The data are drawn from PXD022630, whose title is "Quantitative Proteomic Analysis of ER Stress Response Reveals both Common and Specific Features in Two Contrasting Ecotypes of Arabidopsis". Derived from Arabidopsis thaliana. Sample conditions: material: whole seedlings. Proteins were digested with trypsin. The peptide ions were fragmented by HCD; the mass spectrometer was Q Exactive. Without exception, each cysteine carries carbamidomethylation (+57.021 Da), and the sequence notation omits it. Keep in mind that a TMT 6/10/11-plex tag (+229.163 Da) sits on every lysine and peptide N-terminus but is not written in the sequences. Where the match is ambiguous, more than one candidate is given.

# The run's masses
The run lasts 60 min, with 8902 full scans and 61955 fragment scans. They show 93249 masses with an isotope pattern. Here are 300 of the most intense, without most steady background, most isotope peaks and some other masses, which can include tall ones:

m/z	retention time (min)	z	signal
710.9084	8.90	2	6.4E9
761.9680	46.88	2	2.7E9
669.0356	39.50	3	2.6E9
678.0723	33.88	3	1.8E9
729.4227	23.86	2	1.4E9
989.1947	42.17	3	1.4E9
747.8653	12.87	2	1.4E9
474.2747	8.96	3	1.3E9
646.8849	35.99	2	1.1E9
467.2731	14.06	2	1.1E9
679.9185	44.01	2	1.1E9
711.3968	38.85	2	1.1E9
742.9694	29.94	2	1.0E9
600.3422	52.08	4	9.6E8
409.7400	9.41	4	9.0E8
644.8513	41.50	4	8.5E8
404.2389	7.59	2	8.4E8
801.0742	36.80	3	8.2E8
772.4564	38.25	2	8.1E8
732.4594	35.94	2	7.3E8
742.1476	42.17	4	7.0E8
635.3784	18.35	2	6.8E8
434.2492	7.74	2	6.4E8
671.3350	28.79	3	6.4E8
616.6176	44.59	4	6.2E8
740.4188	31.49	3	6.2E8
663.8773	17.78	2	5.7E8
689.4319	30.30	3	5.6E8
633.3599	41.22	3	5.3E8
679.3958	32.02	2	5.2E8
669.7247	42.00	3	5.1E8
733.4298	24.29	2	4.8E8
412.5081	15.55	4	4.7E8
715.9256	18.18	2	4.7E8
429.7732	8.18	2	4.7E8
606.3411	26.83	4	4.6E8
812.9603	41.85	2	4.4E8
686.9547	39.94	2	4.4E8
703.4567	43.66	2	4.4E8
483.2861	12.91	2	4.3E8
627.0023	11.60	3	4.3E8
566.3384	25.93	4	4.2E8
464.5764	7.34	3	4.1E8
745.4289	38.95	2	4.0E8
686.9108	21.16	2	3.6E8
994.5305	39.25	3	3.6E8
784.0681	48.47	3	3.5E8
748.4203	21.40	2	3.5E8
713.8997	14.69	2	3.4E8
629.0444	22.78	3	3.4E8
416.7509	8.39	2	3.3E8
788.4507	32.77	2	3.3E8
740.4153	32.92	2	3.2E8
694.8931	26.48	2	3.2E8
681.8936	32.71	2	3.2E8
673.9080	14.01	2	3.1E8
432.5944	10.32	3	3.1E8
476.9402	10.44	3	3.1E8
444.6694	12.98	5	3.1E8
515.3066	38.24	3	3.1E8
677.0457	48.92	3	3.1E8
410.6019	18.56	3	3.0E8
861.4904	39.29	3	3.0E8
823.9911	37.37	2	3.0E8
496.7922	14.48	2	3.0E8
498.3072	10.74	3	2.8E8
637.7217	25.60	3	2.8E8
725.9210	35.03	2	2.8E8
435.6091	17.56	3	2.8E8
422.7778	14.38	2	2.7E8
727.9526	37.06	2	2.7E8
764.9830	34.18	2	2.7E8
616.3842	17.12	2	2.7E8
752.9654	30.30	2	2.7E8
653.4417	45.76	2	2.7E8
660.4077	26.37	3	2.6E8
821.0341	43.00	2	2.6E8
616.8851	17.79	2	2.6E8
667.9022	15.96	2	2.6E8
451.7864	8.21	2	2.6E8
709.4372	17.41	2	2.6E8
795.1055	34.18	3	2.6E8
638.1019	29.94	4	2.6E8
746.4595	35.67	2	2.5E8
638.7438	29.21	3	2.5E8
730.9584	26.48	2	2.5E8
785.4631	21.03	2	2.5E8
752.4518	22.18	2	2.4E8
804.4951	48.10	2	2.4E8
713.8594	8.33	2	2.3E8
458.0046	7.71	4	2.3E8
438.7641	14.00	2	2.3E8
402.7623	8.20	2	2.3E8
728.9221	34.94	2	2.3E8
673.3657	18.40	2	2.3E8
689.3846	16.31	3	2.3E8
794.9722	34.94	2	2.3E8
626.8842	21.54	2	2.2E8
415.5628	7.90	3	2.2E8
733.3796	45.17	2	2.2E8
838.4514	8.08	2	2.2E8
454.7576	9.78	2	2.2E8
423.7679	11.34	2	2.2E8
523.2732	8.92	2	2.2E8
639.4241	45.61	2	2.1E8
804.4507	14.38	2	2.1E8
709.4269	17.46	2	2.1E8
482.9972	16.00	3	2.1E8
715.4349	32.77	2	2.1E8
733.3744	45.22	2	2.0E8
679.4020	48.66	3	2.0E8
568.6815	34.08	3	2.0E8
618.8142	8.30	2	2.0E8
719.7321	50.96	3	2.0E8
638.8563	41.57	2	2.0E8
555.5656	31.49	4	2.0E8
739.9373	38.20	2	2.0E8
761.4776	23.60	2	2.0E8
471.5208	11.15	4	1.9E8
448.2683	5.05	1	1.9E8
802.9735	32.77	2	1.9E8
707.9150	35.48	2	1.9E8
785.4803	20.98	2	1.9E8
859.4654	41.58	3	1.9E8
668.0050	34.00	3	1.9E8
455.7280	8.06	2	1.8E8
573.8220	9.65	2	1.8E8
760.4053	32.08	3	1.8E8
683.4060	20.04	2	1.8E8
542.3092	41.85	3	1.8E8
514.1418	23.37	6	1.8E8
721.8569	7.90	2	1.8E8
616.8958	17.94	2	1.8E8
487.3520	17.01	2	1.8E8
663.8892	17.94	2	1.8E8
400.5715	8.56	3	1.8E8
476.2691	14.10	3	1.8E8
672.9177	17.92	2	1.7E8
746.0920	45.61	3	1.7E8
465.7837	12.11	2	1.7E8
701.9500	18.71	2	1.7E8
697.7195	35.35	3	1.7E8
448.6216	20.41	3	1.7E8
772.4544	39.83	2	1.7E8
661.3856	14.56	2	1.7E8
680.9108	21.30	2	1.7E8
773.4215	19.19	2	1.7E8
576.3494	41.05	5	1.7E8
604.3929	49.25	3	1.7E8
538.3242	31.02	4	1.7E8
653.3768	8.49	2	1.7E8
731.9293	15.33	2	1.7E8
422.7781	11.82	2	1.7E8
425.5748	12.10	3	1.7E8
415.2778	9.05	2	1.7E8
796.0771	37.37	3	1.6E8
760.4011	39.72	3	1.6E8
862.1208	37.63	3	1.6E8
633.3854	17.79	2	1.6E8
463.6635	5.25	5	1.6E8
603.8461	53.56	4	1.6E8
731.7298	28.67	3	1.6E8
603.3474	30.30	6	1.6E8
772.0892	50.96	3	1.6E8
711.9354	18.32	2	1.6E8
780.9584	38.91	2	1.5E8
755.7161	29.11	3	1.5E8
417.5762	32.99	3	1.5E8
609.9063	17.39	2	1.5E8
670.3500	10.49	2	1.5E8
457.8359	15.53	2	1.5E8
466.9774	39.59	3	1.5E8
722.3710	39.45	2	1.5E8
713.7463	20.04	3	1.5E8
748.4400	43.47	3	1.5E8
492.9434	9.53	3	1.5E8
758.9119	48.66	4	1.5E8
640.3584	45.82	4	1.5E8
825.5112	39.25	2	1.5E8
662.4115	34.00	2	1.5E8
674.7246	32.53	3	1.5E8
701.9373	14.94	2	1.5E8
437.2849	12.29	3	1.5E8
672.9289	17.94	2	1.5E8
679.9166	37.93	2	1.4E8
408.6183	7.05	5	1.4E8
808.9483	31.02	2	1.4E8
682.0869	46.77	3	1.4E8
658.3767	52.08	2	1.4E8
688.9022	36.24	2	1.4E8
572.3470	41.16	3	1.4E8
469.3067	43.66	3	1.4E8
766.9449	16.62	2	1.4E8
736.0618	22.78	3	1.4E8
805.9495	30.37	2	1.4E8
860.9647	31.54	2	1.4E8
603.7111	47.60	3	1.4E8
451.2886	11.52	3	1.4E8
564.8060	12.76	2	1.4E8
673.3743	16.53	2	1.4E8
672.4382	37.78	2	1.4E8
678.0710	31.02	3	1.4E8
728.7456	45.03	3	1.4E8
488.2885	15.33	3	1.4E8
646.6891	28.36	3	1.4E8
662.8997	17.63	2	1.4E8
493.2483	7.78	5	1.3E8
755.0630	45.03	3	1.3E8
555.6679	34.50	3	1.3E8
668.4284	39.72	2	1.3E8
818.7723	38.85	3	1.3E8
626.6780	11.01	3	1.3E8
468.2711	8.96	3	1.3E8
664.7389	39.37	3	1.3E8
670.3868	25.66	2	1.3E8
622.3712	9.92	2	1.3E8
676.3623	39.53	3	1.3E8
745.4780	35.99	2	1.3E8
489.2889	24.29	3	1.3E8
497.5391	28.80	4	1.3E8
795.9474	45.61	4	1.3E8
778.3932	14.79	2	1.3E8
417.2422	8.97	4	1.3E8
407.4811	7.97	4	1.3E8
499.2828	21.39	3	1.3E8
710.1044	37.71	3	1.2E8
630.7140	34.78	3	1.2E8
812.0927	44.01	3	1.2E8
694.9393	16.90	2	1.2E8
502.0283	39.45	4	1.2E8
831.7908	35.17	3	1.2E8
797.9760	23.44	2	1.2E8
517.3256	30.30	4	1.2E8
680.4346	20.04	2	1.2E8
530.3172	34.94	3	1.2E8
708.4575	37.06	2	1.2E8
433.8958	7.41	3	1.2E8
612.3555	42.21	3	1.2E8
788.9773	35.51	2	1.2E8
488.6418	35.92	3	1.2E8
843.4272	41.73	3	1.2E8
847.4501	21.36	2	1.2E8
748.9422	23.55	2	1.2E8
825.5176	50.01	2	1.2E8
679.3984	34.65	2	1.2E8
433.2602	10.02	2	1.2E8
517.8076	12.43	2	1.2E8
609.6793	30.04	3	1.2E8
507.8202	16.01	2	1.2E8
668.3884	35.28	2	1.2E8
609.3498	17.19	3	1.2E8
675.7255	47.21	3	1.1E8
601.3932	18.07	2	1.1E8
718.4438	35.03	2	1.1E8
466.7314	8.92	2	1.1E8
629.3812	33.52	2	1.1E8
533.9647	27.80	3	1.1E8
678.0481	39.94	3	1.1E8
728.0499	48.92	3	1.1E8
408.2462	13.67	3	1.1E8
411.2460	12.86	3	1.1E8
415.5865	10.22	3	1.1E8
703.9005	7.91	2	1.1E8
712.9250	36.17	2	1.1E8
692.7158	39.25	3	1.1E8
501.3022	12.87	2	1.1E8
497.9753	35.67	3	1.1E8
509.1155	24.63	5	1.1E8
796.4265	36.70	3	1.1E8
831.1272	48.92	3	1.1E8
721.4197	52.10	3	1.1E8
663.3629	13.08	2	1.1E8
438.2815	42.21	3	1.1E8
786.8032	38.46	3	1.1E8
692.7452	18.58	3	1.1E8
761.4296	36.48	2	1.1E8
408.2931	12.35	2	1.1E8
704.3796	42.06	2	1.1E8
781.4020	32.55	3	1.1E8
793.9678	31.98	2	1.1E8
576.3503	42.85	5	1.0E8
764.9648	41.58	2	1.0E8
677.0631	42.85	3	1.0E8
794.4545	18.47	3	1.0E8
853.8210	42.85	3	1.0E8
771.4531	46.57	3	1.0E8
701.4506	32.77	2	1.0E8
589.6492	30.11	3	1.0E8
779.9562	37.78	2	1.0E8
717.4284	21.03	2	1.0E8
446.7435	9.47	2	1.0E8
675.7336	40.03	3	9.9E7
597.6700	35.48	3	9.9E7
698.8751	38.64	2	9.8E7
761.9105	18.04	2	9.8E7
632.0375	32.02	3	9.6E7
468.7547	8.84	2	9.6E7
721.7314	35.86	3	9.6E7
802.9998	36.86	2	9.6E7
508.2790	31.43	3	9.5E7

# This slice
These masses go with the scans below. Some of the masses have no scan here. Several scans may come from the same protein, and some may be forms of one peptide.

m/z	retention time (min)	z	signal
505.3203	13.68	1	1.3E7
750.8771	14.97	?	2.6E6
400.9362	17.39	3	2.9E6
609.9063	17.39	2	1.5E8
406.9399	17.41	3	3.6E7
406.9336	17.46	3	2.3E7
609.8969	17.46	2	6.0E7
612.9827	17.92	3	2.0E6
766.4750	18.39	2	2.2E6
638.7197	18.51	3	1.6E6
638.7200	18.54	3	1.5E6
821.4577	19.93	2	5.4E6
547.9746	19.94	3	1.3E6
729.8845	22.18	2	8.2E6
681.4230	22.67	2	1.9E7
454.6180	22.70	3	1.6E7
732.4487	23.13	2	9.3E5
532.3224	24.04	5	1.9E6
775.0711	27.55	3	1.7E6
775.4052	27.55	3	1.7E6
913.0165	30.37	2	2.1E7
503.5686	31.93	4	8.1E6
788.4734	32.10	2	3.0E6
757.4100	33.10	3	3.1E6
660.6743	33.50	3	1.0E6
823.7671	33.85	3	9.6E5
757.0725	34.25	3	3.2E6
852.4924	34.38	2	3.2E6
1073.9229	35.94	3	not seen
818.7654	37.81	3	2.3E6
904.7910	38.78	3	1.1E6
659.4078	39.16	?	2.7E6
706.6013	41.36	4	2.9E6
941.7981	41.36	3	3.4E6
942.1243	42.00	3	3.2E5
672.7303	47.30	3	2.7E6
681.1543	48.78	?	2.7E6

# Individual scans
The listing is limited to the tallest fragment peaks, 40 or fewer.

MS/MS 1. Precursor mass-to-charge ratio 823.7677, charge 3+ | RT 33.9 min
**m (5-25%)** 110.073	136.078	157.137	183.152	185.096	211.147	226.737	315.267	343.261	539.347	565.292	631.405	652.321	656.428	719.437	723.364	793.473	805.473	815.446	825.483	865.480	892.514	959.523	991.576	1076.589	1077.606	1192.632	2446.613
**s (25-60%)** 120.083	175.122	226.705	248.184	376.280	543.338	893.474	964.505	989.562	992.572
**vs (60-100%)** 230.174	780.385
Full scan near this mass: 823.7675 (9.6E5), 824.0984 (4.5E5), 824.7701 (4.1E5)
Assignments:
  175.122 y1
  631.405 y5
  805.473 y7
  892.514 y8
  989.562 y9
  1076.589 y10
  565.292 b3
  652.321 b4
  723.364 b5
  780.385 b6
  893.474 b7
  964.505 b8
  1077.606 b9
  1192.632 b10
  865.480 a7
  183.152 int. PL-CO
  185.096 int. SP
  211.147 int. PL
  120.083 imm F
  136.078 imm Y
  230.174 tag ion
Peptide call: GYDSAGIAIDNSSPSSSPLVFR
How sure: secure, 99%

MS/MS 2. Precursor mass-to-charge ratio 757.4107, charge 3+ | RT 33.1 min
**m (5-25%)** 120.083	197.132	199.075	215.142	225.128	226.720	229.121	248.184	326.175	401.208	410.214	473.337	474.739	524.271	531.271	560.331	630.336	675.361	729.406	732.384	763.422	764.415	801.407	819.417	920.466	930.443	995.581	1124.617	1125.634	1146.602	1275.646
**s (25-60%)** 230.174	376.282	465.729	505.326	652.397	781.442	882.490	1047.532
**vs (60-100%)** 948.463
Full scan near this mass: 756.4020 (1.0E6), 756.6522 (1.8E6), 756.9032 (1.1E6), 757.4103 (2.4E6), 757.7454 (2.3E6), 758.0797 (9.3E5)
Assignments:
  376.282 y1
  505.326 y2
  652.397 y3
  781.442 y4
  882.490 y5
  995.581 y6
  1124.617 y7
  560.331 b3
  675.361 b4
  732.384 b5
  819.417 b6
  948.463 b7
  1047.532 b8
  1146.602 b9
  1275.646 b10
  763.422 y4-H2O
  764.415 y4-NH3
  801.407 b6-H2O
  930.443 b7-H2O
  920.466 a7
  197.132 int. LT-H2O
  215.142 int. LT
  229.121 int. EV
  120.083 imm F
  230.174 tag ion
  1125.634 y7 isotope
Peptide call: TTQN(deam)GSEVVELTEFEK
How sure: secure, 98%

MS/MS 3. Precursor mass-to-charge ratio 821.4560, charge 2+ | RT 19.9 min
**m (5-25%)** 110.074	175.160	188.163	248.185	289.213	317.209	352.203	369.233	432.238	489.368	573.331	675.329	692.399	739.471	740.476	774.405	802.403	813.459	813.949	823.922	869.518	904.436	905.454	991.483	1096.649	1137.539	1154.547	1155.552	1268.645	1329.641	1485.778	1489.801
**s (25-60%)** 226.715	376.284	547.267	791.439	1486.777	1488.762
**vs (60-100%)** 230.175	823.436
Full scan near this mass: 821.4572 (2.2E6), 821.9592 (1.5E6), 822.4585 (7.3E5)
Assignments:
  376.284 y1
  489.368 y2
  739.471 y4
  317.209 b1
  432.238 b2
  547.267 b3
  675.329 b4
  774.405 b5
  289.213 a1
  230.175 tag ion
Peptide call: SDDQVESYIK
How sure: secure, 99%

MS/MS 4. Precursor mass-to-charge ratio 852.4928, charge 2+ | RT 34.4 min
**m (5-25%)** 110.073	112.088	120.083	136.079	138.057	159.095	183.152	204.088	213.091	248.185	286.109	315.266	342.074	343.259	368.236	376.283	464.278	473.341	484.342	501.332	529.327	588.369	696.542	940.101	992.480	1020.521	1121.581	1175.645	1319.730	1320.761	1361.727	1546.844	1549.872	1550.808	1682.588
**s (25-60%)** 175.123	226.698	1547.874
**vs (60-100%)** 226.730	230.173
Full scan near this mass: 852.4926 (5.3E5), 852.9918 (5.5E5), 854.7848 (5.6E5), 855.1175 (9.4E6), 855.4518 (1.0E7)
Assignments:
  175.123 y1
  484.342 y4
  464.278 y8(2+)
  1175.645 y10
  1361.727 y12
  343.259 b1
  529.327 b3
  1020.521 b7
  1121.581 b8
  1319.730 b10
  368.236 y3-NH3
  315.266 a1
  501.332 a3
  112.088 imm R-NH3
  120.083 imm F
  230.173 tag ion
Peptide call: LGETFNETVVPLR
How sure: secure, 99%

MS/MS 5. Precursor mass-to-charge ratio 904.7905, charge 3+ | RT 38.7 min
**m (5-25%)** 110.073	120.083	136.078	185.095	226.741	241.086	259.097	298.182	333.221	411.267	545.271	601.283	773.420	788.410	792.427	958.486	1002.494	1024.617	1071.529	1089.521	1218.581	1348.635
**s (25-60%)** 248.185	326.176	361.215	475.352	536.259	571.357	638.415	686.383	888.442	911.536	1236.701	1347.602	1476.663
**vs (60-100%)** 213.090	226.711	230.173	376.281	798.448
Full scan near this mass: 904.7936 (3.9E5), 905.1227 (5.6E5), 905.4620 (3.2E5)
Assignments:
  376.281 y1
  475.352 y2
  638.415 y3
  798.448 y4
  911.536 y5
  1024.617 y6
  1236.701 y8
  361.215 b1
  571.357 b3
  686.383 b4
  773.420 b5
  888.442 b6
  1002.494 b7
  1089.521 b8
  1218.581 b9
  1347.602 b10
  1476.663 b11
  333.221 a1
  185.095 int. PD-CO
  213.090 int. PD
  241.086 int. EE-H2O
  259.097 int. EE
  326.176 int. PID
  536.259 int. ICYV
  136.078 imm Y
  230.173 tag ion
Peptide call: MPIDSDNSEEEPDIICYVK
How sure: secure, 99%

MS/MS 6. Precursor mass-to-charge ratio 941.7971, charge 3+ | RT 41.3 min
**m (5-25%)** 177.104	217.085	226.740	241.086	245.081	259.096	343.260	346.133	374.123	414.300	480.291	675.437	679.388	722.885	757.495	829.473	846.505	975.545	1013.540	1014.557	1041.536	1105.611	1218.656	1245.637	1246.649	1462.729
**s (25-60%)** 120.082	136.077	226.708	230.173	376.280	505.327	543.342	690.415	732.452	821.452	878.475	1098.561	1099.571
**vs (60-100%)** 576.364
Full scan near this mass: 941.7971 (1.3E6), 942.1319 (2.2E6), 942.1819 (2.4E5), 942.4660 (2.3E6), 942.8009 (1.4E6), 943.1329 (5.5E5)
Assignments:
  376.280 y1
  505.327 y2
  576.364 y3
  675.437 y4
  732.452 y5
  846.505 y6
  975.545 y7
  343.260 b1
  414.300 b2
  543.342 b3
  690.415 b4
  821.452 b5
  878.475 b6
  1041.536 b7
  1098.561 b8
  1245.637 b9
  829.473 y6-NH3
  1013.540 a7
  217.085 int. TD
  241.086 int. EE-H2O
  245.081 int. DE
  259.096 int. EE
  346.133 int. TDE
  374.123 int. DEE
  120.082 imm F
  136.077 imm Y
  230.173 tag ion
  1014.557 a7 isotope
  1099.571 b8 isotope
  1246.649 b9 isotope
Peptide call: LAEFMGYGFTDEEEENGVAEK
How sure: secure, 99%

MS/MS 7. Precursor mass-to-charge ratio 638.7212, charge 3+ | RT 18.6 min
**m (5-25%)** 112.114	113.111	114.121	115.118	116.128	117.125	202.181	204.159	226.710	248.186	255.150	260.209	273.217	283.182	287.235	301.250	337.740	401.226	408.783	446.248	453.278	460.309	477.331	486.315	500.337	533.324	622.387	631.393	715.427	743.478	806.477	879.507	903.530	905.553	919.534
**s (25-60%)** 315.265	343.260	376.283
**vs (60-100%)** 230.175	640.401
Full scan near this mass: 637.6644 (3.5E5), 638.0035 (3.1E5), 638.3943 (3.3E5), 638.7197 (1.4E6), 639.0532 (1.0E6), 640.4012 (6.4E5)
Assignments:
  486.315 y4
  337.740 b2(2+)
  255.150 y2-NH3
  230.175 tag ion
Peptide call: SKPINVTDDITPR
How sure: uncertain, 60%

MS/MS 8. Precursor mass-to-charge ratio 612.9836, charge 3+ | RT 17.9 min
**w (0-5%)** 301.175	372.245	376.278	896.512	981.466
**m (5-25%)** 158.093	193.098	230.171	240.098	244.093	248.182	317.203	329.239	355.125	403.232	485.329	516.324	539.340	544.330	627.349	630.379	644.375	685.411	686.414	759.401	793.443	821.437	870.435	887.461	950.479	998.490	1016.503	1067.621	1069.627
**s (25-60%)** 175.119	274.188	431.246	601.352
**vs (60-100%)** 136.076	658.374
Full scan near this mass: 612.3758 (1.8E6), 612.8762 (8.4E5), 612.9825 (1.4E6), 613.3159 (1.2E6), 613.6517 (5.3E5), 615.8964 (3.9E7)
Assignments:
  175.119 y1
  274.188 y2
  403.232 y3
  644.375 y5
  759.401 y6
  887.461 y7
  1016.503 y8
  317.203 b1
  431.246 b2
  544.330 b3
  601.352 b4
  658.374 b5
  821.437 b6
  950.479 b7
  158.093 y1-NH3
  627.349 y5-NH3
  870.435 y7-NH3
  998.490 y8-H2O
  630.379 a5
  793.443 a6
  244.093 int. QD
  136.076 imm Y
  230.171 tag ion
Peptide call: SNLGGYEQDQLEVR
How sure: probable, 90%

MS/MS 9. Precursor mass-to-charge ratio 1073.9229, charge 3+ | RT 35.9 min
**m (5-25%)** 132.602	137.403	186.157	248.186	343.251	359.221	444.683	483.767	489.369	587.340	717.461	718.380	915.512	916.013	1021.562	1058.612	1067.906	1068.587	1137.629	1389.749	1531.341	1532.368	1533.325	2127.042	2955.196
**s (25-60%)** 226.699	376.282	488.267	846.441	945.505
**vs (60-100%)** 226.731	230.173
Assignments:
  376.282 y1
  489.369 y2
  717.461 y4
  1389.749 y10
  1137.629 y16(2+)
  359.221 b1
  488.267 b2
  587.340 b3
  718.380 b4
  846.441 b5
  945.505 b6
  1058.612 b7
  915.512 b12(2+)
  1021.562 b14(2+)
  1067.906 precursor-NH3(3+)
  230.173 tag ion
  916.013 b12(2+) isotope
Peptide call: EEVMQVLGENNKPDMESLNNLK selected as M+1
How sure: secure, 99%

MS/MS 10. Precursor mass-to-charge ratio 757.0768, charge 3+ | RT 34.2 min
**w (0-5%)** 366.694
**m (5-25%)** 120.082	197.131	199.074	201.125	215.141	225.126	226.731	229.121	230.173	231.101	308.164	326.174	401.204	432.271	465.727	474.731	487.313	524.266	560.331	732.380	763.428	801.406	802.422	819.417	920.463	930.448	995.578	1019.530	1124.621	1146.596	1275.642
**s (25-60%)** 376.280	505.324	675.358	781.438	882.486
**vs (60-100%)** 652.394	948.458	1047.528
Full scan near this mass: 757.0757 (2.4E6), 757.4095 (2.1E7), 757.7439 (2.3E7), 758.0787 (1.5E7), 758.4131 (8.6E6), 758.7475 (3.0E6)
Relative to scan 2, this peptide measures about 1.00 Da lighter. Shared peaks include scan 2's b3, y1, y2, y3, y4, y5, y6 and y7.
Assignments:
  376.280 y1
  505.324 y2
  652.394 y3
  781.438 y4
  882.486 y5
  995.578 y6
  1124.621 y7
  432.271 b2
  560.331 b3
  487.313 y2-H2O
  763.428 y4-H2O
  801.406 b6-NH3
  930.448 b7-NH3
  197.131 int. LT-H2O
  201.125 int. EV-CO
  215.141 int. LT
  229.121 int. EV
  231.101 int. TE
  120.082 imm F
  230.173 tag ion
  802.422 b6-NH3 isotope
Peptide call: TTQNGSEVVELTEFEK
How sure: secure, 99%

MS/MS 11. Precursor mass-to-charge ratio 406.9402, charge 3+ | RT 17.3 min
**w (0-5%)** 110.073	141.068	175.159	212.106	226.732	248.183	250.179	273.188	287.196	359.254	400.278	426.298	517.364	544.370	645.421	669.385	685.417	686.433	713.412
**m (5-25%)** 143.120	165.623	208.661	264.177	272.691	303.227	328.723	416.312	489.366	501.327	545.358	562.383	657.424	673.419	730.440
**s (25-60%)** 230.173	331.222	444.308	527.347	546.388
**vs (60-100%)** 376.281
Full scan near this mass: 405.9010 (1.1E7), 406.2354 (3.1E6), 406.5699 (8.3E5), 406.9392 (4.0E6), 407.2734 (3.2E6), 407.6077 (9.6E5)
Assignments:
  376.281 y1
  489.366 y2
  546.388 y3
  331.222 b1
  444.308 b2
  545.358 b3
  673.419 b4
  730.440 b5
  359.254 y1-NH3
  657.424 y4-NH3
  426.298 b2-H2O
  527.347 b3-H2O
  713.412 b5-NH3
  303.227 a1
  416.312 a2
  517.364 a3
  645.421 a4
  230.173 tag ion
Peptide call: TLTQGLK
How sure: secure, 99%

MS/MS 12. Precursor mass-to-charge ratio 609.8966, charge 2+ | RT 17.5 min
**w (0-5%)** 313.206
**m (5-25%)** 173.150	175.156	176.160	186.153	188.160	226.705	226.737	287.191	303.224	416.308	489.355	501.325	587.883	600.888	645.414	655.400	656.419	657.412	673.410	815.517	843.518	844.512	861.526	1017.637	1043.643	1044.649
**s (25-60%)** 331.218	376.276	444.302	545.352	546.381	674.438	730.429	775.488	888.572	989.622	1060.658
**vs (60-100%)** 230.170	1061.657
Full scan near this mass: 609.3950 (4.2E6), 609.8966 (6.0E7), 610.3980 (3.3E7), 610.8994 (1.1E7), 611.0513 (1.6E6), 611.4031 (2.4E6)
The same neutral mass as scan 11, in a different charge state and at about the same time. Recurring here: scan 11's b1, b2, b3, b4, b5, y1, y2 and y3.
Assignments:
  376.276 y1
  489.355 y2
  546.381 y3
  674.438 y4
  775.488 y5
  888.572 y6
  331.218 b1
  444.302 b2
  545.352 b3
  673.410 b4
  730.429 b5
  843.518 b6
  657.412 y4-NH3
  655.400 b4-H2O
  303.224 a1
  416.308 a2
  645.414 a4
  815.517 a6
  600.888 precursor-H2O(2+)
  230.170 tag ion
  844.512 b6 isotope
Peptide call: TLTQGLK
How sure: probable, 90%

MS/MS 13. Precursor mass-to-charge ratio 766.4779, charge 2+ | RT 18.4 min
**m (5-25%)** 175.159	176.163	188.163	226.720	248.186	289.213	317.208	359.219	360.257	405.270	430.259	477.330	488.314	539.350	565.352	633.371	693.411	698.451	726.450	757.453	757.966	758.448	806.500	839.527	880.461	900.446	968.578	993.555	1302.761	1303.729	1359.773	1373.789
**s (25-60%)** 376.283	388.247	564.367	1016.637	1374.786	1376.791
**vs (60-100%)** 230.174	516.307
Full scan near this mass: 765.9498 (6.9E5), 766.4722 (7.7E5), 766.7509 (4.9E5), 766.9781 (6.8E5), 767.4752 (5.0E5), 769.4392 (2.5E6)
Assignments:
  376.283 y1
  477.330 y2
  564.367 y3
  693.411 y4
  806.500 y5
  1016.637 y7
  317.208 b1
  388.247 b2
  516.307 b3
  726.450 b5
  839.527 b6
  968.578 b7
  289.213 a1
  488.314 a3
  698.451 a5
  757.966 precursor-NH3(2+)
  230.174 tag ion
Peptide call: SAQPLLESTK
How sure: secure, 99%

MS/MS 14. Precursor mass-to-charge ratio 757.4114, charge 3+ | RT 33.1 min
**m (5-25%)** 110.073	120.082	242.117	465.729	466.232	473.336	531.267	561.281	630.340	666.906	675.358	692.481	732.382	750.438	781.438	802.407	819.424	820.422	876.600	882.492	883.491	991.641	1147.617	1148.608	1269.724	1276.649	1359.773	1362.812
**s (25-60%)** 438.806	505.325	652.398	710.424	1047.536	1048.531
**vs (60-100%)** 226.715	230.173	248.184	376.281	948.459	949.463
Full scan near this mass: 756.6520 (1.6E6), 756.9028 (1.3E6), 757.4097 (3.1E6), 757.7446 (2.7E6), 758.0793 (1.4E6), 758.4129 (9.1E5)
Same precursor as scan 2 and at about the same time. Recurring here: that scan's b6, b7, b8, y1, y2, y3, y4 and y5.
Assignments:
  376.281 y1
  505.325 y2
  652.398 y3
  781.438 y4
  882.492 y5
  675.358 b4
  732.382 b5
  819.424 b6
  948.459 b7
  1047.536 b8
  120.082 imm F
  230.173 tag ion
  820.422 b6 isotope
  883.491 y5 isotope
Peptide call: TTQN(deam)GSEVVELTEFEK
How sure: probable, 95%

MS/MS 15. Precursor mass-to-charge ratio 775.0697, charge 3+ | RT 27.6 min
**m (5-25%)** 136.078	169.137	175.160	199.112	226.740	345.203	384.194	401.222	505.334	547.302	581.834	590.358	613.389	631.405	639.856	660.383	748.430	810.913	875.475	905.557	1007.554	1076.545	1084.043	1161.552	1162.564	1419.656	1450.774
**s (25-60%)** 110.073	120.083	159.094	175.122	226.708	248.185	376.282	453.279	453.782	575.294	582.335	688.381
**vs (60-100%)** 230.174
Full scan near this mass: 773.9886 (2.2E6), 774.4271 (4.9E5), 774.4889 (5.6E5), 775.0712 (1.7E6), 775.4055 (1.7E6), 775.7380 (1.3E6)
Assignments:
  175.122 y1
  401.222 y3
  905.557 y5
  453.279 y5(2+)
  581.834 y8(2+)
  345.203 b1
  575.294 b3
  688.381 b4
  1161.552 b8
  384.194 y3-NH3
  547.302 a3
  660.383 a4
  120.083 imm F
  159.094 imm W
  230.174 tag ion
  582.335 y8(2+) isotope
  1162.564 b8 isotope
Peptide call: DTELWGDDAADFKPER
How sure: probable, 90%

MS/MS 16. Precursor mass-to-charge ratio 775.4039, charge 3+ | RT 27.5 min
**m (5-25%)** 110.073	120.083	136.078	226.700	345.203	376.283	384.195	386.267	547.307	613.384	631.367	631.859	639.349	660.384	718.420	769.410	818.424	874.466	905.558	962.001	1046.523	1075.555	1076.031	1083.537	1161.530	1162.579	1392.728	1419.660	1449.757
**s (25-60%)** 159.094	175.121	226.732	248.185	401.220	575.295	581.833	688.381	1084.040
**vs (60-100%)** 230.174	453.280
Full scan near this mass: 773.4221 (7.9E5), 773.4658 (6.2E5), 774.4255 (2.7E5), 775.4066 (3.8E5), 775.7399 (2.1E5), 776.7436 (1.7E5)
Assignments:
  175.121 y1
  401.220 y3
  905.558 y5
  453.280 y5(2+)
  581.833 y8(2+)
  639.349 y9(2+)
  1392.728 y10
  1449.757 y11
  818.424 y12(2+)
  345.203 b1
  575.295 b3
  688.381 b4
  874.466 b5
  1046.523 b7
  1161.530 b8
  962.001 b13(2+)
  384.195 y3-NH3
  547.307 a3
  660.384 a4
  769.410 precursor-NH3(3+)
  120.083 imm F
  159.094 imm W
  230.174 tag ion
Peptide call: DTELWGDDAADFKPER selected as M+1
How sure: secure, 99%

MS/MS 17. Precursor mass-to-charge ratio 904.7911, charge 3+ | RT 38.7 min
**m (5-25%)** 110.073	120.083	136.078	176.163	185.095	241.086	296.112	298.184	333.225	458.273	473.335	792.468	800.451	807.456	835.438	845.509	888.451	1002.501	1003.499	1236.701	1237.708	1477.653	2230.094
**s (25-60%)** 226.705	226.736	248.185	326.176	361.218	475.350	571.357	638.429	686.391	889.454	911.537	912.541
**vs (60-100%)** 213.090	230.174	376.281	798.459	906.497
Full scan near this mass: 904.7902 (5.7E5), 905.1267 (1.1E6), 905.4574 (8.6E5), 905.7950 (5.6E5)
The same precursor as scan 5 and at about the same time. The peaks in common include that scan's b6, b7, y1, y2, y3, y4, y5 and y8.
Assignments:
  376.281 y1
  475.350 y2
  638.429 y3
  798.459 y4
  911.537 y5
  1236.701 y8
  361.218 b1
  458.273 b2
  571.357 b3
  686.391 b4
  888.451 b6
  1002.501 b7
  333.225 a1
  326.176 int. PID
  136.078 imm Y
  230.174 tag ion
  912.541 y5 isotope
  1003.499 b7 isotope
Peptide call: MPIDSDNSEEEPDIICYVK
How sure: secure, 99%

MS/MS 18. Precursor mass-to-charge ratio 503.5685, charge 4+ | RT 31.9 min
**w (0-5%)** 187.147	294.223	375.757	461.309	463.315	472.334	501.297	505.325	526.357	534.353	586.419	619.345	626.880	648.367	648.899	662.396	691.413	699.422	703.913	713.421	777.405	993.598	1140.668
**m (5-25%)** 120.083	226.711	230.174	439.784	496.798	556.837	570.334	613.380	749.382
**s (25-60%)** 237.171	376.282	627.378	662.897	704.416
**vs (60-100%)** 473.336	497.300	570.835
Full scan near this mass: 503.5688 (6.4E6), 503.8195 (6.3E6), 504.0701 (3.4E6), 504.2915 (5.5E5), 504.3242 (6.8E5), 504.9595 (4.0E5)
Assignments:
  376.282 y1
  473.336 y2
  237.171 y2(2+)
  586.419 y3
  294.223 b1(2+)
  375.757 b2(2+)
  439.784 b3(2+)
  993.598 b4
  497.300 b4(2+)
  1140.668 b5
  570.835 b5(2+)
  627.378 b6(2+)
  662.897 b7(2+)
  713.421 b8(2+)
  703.913 y10-H2O(2+)
  704.416 b8-H2O(2+)
  120.083 imm F
  230.174 tag ion
Peptide call: KYQDFIATLPK
How sure: secure, 99%

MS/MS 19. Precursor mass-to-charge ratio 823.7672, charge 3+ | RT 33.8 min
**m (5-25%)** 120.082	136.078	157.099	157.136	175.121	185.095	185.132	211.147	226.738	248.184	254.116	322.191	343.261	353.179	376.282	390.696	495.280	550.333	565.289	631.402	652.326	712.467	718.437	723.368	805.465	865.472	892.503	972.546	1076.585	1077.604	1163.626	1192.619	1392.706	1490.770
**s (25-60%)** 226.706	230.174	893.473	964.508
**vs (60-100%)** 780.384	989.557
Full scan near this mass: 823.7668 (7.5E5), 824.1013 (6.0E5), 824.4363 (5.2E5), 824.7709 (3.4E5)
The same precursor as scan 1 and at about the same time. Shared peaks include that scan's b9, b10, y1, y5, y7, y8, y9 and y10.
Assignments:
  175.121 y1
  322.191 y2
  631.402 y5
  718.437 y6
  805.465 y7
  892.503 y8
  989.557 y9
  495.280 y9(2+)
  1076.585 y10
  1163.626 y11
  1392.706 y13
  565.289 b3
  652.326 b4
  723.368 b5
  780.384 b6
  893.473 b7
  964.508 b8
  1077.604 b9
  1192.619 b10
  972.546 y9-NH3
  865.472 y17-NH3(2+)
  157.099 int. SP-CO
  157.136 int. IA-CO
  185.095 int. SP
  185.132 int. IA
  211.147 int. PL
  120.082 imm F
  136.078 imm Y
  230.174 tag ion
Peptide call: GYDSAGIAIDNSSPSSSPLVFR
How sure: secure, 99%

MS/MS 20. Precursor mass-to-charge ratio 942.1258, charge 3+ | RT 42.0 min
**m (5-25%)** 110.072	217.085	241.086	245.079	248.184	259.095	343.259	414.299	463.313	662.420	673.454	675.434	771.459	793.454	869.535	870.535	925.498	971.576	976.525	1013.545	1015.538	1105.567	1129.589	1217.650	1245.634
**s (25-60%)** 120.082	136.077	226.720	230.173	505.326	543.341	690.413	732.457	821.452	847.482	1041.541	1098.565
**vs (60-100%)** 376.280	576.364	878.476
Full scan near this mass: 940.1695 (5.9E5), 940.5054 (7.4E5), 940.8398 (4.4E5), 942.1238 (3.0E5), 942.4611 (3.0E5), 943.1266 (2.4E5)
Compared with scan 6, the neutral mass is about 0.99 Da heavier. Shared peaks include that scan's b7, b8, b9, y1, y2, y3, y4 and y5. Moved by the same mass: scan 6's y6 to 847.482, y7 to 976.525.
Assignments:
  376.280 y1
  505.326 y2
  576.364 y3
  675.434 y4
  732.457 y5
  847.482 y6
  976.525 y7
  1105.567 y8
  343.259 b1
  414.299 b2
  543.341 b3
  690.413 b4
  821.452 b5
  878.476 b6
  1041.541 b7
  1098.565 b8
  1245.634 b9
  662.420 a4
  793.454 a5
  1013.545 a7
  1217.650 a9
  217.085 int. TD
  241.086 int. EE-H2O
  245.079 int. DE
  259.095 int. EE
  120.082 imm F
  136.077 imm Y
  230.173 tag ion
Peptide call: LAEFMGYGFTDEEEEN(deam)GVAEK
How sure: secure, 99%

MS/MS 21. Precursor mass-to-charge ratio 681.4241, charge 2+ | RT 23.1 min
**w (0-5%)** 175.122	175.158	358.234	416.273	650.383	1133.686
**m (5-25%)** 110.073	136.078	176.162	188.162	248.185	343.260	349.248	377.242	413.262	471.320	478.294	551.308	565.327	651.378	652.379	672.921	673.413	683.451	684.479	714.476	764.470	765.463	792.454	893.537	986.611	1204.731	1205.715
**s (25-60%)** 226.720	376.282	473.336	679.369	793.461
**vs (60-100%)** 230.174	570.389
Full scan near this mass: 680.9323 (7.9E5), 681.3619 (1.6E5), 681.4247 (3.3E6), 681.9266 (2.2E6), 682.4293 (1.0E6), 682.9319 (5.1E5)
Assignments:
  376.282 y1
  473.336 y2
  570.389 y3
  377.242 b1
  478.294 b2
  565.327 b3
  679.369 b4
  792.454 b5
  349.248 a1
  651.378 a4
  764.470 a5
  672.921 precursor-NH3(2+)
  230.174 tag ion
Peptide call: FTSNLPPK
How sure: secure, 99%

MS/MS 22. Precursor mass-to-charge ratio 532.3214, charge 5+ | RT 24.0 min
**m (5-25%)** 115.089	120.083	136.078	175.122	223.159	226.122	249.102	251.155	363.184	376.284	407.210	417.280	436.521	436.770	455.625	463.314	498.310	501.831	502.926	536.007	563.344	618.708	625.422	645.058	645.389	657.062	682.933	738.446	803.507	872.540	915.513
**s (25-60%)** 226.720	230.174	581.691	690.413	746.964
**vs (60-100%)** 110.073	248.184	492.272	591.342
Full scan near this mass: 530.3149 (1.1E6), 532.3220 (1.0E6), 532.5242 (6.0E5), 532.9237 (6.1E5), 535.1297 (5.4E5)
Assignments: none
Peptide call: unidentified

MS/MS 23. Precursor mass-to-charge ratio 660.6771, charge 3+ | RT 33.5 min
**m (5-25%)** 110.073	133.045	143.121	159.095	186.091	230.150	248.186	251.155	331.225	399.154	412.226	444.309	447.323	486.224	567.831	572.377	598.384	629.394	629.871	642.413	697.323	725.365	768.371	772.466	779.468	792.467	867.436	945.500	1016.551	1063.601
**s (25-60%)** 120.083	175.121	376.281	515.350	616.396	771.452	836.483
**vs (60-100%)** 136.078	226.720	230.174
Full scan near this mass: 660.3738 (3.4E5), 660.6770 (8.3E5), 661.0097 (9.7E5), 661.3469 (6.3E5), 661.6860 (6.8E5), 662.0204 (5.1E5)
Assignments:
  486.224 y4
  331.225 b1
  444.309 b2
  515.350 b3
  616.396 b4
  779.468 b5
  836.483 b6
  1063.601 b8
  598.384 b4-H2O
  399.154 int. CTH
  110.073 imm H
  133.045 imm C(cam)
  136.078 imm Y
  230.174 tag ion
Peptide call: TLATYGINAVCTHLGC
How sure: secure, 99%

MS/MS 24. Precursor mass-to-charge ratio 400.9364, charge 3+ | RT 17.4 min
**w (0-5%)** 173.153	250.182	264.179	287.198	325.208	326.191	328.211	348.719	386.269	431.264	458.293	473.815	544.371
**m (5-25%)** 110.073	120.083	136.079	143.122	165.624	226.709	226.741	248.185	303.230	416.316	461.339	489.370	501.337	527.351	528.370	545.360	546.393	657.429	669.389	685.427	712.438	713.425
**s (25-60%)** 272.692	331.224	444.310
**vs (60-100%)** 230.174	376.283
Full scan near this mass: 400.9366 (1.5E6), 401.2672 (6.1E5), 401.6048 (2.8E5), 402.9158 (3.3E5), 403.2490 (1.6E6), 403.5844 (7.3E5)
Relative to scan 12, this peptide measures about 17.99 Da lighter. Shared peaks include that scan's b1, b2, y1 and y3. Moved by the same mass: that scan's b3 to 527.351, b5 to 712.438.
Assignments:
  376.283 y1
  489.370 y2
  546.393 y3
  331.224 b1
  444.310 b2
  527.351 b3
  712.438 b5
  657.429 y4-NH3
  303.230 a1
  416.316 a2
  230.174 tag ion
Peptide call: TLT(-h2o)QGLK
How sure: probable, 90%

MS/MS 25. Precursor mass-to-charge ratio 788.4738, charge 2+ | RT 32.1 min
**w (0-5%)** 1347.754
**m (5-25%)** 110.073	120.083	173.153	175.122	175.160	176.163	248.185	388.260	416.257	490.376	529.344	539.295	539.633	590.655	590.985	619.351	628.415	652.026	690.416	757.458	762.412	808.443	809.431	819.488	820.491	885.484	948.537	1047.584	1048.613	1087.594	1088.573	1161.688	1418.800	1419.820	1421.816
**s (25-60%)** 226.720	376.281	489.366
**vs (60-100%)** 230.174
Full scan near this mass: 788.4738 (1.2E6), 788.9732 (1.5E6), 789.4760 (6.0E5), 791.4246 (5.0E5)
Assignments:
  376.281 y1
  489.366 y2
  819.488 y5
  948.537 y6
  416.257 b1
  529.344 b2
  628.415 b3
  757.458 b4
  1087.594 b7
  388.260 a1
  230.174 tag ion
  490.376 y2 isotope
Peptide call: WLVENTDIK
How sure: secure, 99%

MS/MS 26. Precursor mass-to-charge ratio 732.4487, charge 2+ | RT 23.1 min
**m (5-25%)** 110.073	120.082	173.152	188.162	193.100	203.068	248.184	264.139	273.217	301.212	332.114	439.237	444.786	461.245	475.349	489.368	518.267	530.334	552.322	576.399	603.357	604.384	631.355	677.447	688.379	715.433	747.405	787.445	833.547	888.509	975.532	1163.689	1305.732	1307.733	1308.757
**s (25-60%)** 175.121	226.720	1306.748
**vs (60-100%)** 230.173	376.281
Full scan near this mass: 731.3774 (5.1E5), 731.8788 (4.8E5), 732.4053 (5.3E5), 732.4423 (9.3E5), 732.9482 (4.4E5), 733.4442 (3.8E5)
Assignments:
  376.281 y1
  489.368 y2
  576.399 y3
  677.447 y4
  833.547 y6
  1163.689 y9
  301.212 b1
  461.245 b2
  518.267 b3
  631.355 b4
  688.379 b5
  787.445 b6
  888.509 b7
  975.532 b8
  273.217 a1
  603.357 a4
  230.173 tag ion
Peptide call: ACGLGVTSIK
How sure: secure, 99%

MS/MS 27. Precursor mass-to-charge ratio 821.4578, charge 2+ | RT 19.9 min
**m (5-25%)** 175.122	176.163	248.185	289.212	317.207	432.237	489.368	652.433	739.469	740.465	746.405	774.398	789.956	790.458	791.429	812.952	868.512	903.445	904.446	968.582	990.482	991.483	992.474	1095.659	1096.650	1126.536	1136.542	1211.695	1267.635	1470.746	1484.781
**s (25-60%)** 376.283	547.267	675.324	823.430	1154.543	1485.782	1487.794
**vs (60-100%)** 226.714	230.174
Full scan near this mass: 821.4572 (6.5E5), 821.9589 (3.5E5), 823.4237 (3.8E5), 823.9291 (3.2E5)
Same precursor as scan 3 and at about the same time. Shared peaks include scan 3's b1, b2, b3, b4, b5, y1, y2 and y4.
Assignments:
  376.283 y1
  489.368 y2
  652.433 y3
  739.469 y4
  868.512 y5
  317.207 b1
  432.237 b2
  547.267 b3
  675.324 b4
  774.398 b5
  903.445 b6
  990.482 b7
  289.212 a1
  746.405 a5
  812.952 precursor-NH3(2+)
  230.174 tag ion
  991.483 b7 isotope
  992.474 b7 2nd isotope
Peptide call: SDDQVESYIK
How sure: secure, 99%

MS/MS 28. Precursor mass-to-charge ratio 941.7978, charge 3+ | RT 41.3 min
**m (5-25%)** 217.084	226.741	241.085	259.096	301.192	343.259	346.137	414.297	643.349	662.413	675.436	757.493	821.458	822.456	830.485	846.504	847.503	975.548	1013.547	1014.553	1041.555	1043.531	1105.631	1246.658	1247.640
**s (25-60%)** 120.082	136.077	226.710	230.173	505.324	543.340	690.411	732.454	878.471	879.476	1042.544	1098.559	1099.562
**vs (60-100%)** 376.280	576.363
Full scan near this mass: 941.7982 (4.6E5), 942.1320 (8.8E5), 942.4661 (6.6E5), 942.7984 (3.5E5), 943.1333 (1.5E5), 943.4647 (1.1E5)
Same precursor as scan 6 and at about the same time. The peaks in common include scan 6's b8, y1, y2, y3, y4, y5, y6 and y7.
Assignments:
  376.280 y1
  505.324 y2
  576.363 y3
  675.436 y4
  732.454 y5
  846.504 y6
  975.548 y7
  343.259 b1
  414.297 b2
  543.340 b3
  690.411 b4
  821.458 b5
  878.471 b6
  1098.559 b8
  662.413 a4
  217.084 int. TD
  241.085 int. EE-H2O
  259.096 int. EE
  120.082 imm F
  136.077 imm Y
  230.173 tag ion
  822.456 b5 isotope
  847.503 y6 isotope
Peptide call: LAEFMGYGFTDEEEENGVAEK
How sure: secure, 99%

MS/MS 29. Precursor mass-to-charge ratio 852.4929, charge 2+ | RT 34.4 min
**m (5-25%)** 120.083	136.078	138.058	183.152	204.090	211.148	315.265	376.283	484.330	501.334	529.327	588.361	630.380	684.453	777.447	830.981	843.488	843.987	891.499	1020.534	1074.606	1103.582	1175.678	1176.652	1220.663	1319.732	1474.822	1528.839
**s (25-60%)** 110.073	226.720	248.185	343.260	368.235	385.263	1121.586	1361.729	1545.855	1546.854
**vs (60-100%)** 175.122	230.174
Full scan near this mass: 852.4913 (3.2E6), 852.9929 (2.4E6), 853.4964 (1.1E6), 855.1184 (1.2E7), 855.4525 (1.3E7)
Same precursor as scan 4 and at about the same time. The peaks in common include scan 4's b1, b3, b7, b8, b10, y1, y4 and y12.
Assignments:
  175.122 y1
  385.263 y3
  484.330 y4
  684.453 y6
  1074.606 y9
  1175.678 y10
  1361.729 y12
  343.260 b1
  529.327 b3
  630.380 b4
  777.447 b5
  891.499 b6
  1020.534 b7
  1121.586 b8
  1220.663 b9
  1319.732 b10
  368.235 y3-NH3
  1103.582 b8-H2O
  315.265 a1
  501.334 a3
  843.488 precursor-H2O(2+)
  843.987 precursor-NH3(2+)
  183.152 int. PL-CO
  211.148 int. PL
  120.083 imm F
  230.174 tag ion
Peptide call: LGETFNETVVPLR
How sure: secure, 99%

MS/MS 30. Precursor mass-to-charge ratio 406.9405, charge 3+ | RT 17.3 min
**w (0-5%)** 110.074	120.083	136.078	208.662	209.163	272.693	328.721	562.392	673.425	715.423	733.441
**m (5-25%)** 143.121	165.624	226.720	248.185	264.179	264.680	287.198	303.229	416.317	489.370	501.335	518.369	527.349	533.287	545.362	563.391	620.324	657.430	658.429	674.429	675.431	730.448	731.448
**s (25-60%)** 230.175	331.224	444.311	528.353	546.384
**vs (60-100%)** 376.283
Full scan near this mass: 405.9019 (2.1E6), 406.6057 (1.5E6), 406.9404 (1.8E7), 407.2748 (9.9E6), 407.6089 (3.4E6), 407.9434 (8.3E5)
Same precursor as scan 11 and at about the same time. Recurring here: scan 11's b1, b2, b3, b4, b5, y1, y2 and y3.
Assignments:
  376.283 y1
  489.370 y2
  546.384 y3
  331.224 b1
  444.311 b2
  545.362 b3
  673.425 b4
  730.448 b5
  657.430 y4-NH3
  527.349 b3-H2O
  303.229 a1
  416.317 a2
  230.175 tag ion
Peptide call: TLTQGLK
How sure: secure, 99%

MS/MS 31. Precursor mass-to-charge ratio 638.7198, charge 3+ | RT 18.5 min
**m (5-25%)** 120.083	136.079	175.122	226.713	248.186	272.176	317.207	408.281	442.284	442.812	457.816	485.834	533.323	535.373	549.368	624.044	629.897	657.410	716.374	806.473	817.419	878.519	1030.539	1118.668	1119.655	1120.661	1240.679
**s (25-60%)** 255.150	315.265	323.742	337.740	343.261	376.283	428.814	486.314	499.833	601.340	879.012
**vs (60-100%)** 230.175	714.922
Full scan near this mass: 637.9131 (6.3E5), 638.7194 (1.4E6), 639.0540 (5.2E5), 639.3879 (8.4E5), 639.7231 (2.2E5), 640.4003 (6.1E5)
Assignments:
  175.122 y1
  272.176 y2
  486.314 y4
  601.340 y5
  716.374 y6
  817.419 y7
  1030.539 y9
  1240.679 y11
  533.323 y12(3+)
  317.207 b1
  337.740 b2(2+)
  442.812 b4(2+)
  499.833 b5(2+)
  549.368 b6(2+)
  657.410 b8(2+)
  714.922 b9(2+)
  255.150 y2-NH3
  230.175 tag ion
Peptide call: SKPINVTDDITPR
How sure: secure, 99%

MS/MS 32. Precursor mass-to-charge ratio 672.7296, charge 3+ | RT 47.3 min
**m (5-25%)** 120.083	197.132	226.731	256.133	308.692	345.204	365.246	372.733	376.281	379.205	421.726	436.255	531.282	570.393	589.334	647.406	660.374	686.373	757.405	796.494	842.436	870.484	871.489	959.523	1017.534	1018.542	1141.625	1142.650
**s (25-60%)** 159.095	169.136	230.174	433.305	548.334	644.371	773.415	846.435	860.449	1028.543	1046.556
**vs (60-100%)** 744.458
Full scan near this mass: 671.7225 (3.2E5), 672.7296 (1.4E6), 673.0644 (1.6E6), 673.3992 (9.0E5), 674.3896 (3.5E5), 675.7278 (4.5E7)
Assignments:
  376.281 y1
  433.305 y2
  548.334 y3
  647.406 y4
  744.458 y5
  372.733 y5(2+)
  345.204 b1
  531.282 b2
  644.371 b3
  773.415 b4
  860.449 b5
  959.523 b6
  1046.556 b7
  842.436 b5-H2O
  1028.543 b7-H2O
  1141.625 b8-H2O
  169.136 int. PV-CO
  197.132 int. PV
  159.095 imm W
  230.174 tag ion
Peptide call: DWIESVSLIPVDGK
How sure: secure, 99%

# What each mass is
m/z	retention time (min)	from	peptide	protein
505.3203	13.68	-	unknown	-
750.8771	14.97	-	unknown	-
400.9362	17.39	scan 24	TLT(-h2o)QGLK	petC
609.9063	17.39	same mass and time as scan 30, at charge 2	TLTQGLK	petC
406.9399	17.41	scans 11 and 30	TLTQGLK	petC
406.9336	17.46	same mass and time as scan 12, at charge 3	TLTQGLK	petC
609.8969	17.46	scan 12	TLTQGLK	petC
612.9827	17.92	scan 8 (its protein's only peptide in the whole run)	SNLGGYEQDQLEVR	Uncharacterized protein (A0A5S9WTA8) (rests on one peptide)
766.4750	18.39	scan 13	SAQPLLESTK	CTPS3
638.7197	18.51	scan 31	SKPINVTDDITPR	hypothetical protein (A0A7G2EQ69)
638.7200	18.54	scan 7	SKPINVTDDITPR (uncertain)	hypothetical protein (A0A7G2EQ69), if the peptide is right
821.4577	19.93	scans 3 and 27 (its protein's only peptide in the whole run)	SDDQVESYIK	At5g39570 (rests on one peptide)
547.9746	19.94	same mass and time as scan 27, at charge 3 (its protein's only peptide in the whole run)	SDDQVESYIK	At5g39570 (rests on one peptide)
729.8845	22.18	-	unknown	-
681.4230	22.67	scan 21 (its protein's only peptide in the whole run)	FTSNLPPK	RPL35AA (or a close relative) (rests on one peptide)
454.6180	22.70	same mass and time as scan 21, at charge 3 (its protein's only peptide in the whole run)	FTSNLPPK	RPL35AA (or a close relative) (rests on one peptide)
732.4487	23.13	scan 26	ACGLGVTSIK	CTPS3
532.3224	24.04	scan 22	unknown	-
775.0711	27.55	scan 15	DTELWGDDAADFKPER	hypothetical protein (A0A7G2EQ69)
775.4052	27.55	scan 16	DTELWGDDAADFKPER selected as M+1	hypothetical protein (A0A7G2EQ69)
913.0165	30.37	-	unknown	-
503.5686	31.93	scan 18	KYQDFIATLPK	SOT16
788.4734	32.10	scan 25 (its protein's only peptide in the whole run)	WLVENTDIK	CYCLASE1 (or a close relative) (rests on one peptide)
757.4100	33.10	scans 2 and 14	TTQN(deam)GSEVVELTEFEK	SOT16
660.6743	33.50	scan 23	TLATYGINAVCTHLGC	petC
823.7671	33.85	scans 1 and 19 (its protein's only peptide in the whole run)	GYDSAGIAIDNSSPSSSPLVFR	GFAT1 (rests on one peptide)
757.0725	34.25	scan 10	TTQNGSEVVELTEFEK	SOT16
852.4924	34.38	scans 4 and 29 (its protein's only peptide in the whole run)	LGETFNETVVPLR	SAP130A (rests on one peptide)
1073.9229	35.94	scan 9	EEVMQVLGENNKPDMESLNNLK selected as M+1	hypothetical protein (A0A7G2EQ69)
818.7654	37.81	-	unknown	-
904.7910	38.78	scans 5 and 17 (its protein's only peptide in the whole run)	MPIDSDNSEEEPDIICYVK	hypothetical protein (A0A178UDG0) (rests on one peptide)
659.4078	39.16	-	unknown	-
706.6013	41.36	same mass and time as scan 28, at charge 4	LAEFMGYGFTDEEEENGVAEK	SOT16
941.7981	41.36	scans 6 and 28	LAEFMGYGFTDEEEENGVAEK	SOT16
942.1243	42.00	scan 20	LAEFMGYGFTDEEEEN(deam)GVAEK	SOT16
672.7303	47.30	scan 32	DWIESVSLIPVDGK	CTPS3
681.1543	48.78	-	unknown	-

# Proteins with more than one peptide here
- Scans 2, 6, 10, 14, 18, 20 and 28: 3 peptides of Cytosolic sulfotransferase 16 (SOT16, Q9C9D0). These scans cover residues 5-20, 24-34 and 245-265 of its 338 residues.
- Scans 9, 15, 16 and 31: 3 peptides of hypothetical protein (AT9943_LOCUS11040, A0A7G2EQ69). These scans cover residues 67-79, 359-380 and 430-445 of its 522 residues. Scan 7 may belong here too.
- Scans 11, 12, 23, 24 and 30: 2 peptides of Cytochrome b6-f complex iron-sulfur subunit, chloroplastic (petC, Q9ZR03). These scans cover residues 128-134 and 147-162 of its 229 residues.
- Scans 13, 26 and 32: 3 peptides of CTP synthase (CTPS3, A0A1P8B6F9). These scans cover residues 29-38, 123-136 and 218-227 of its 578 residues.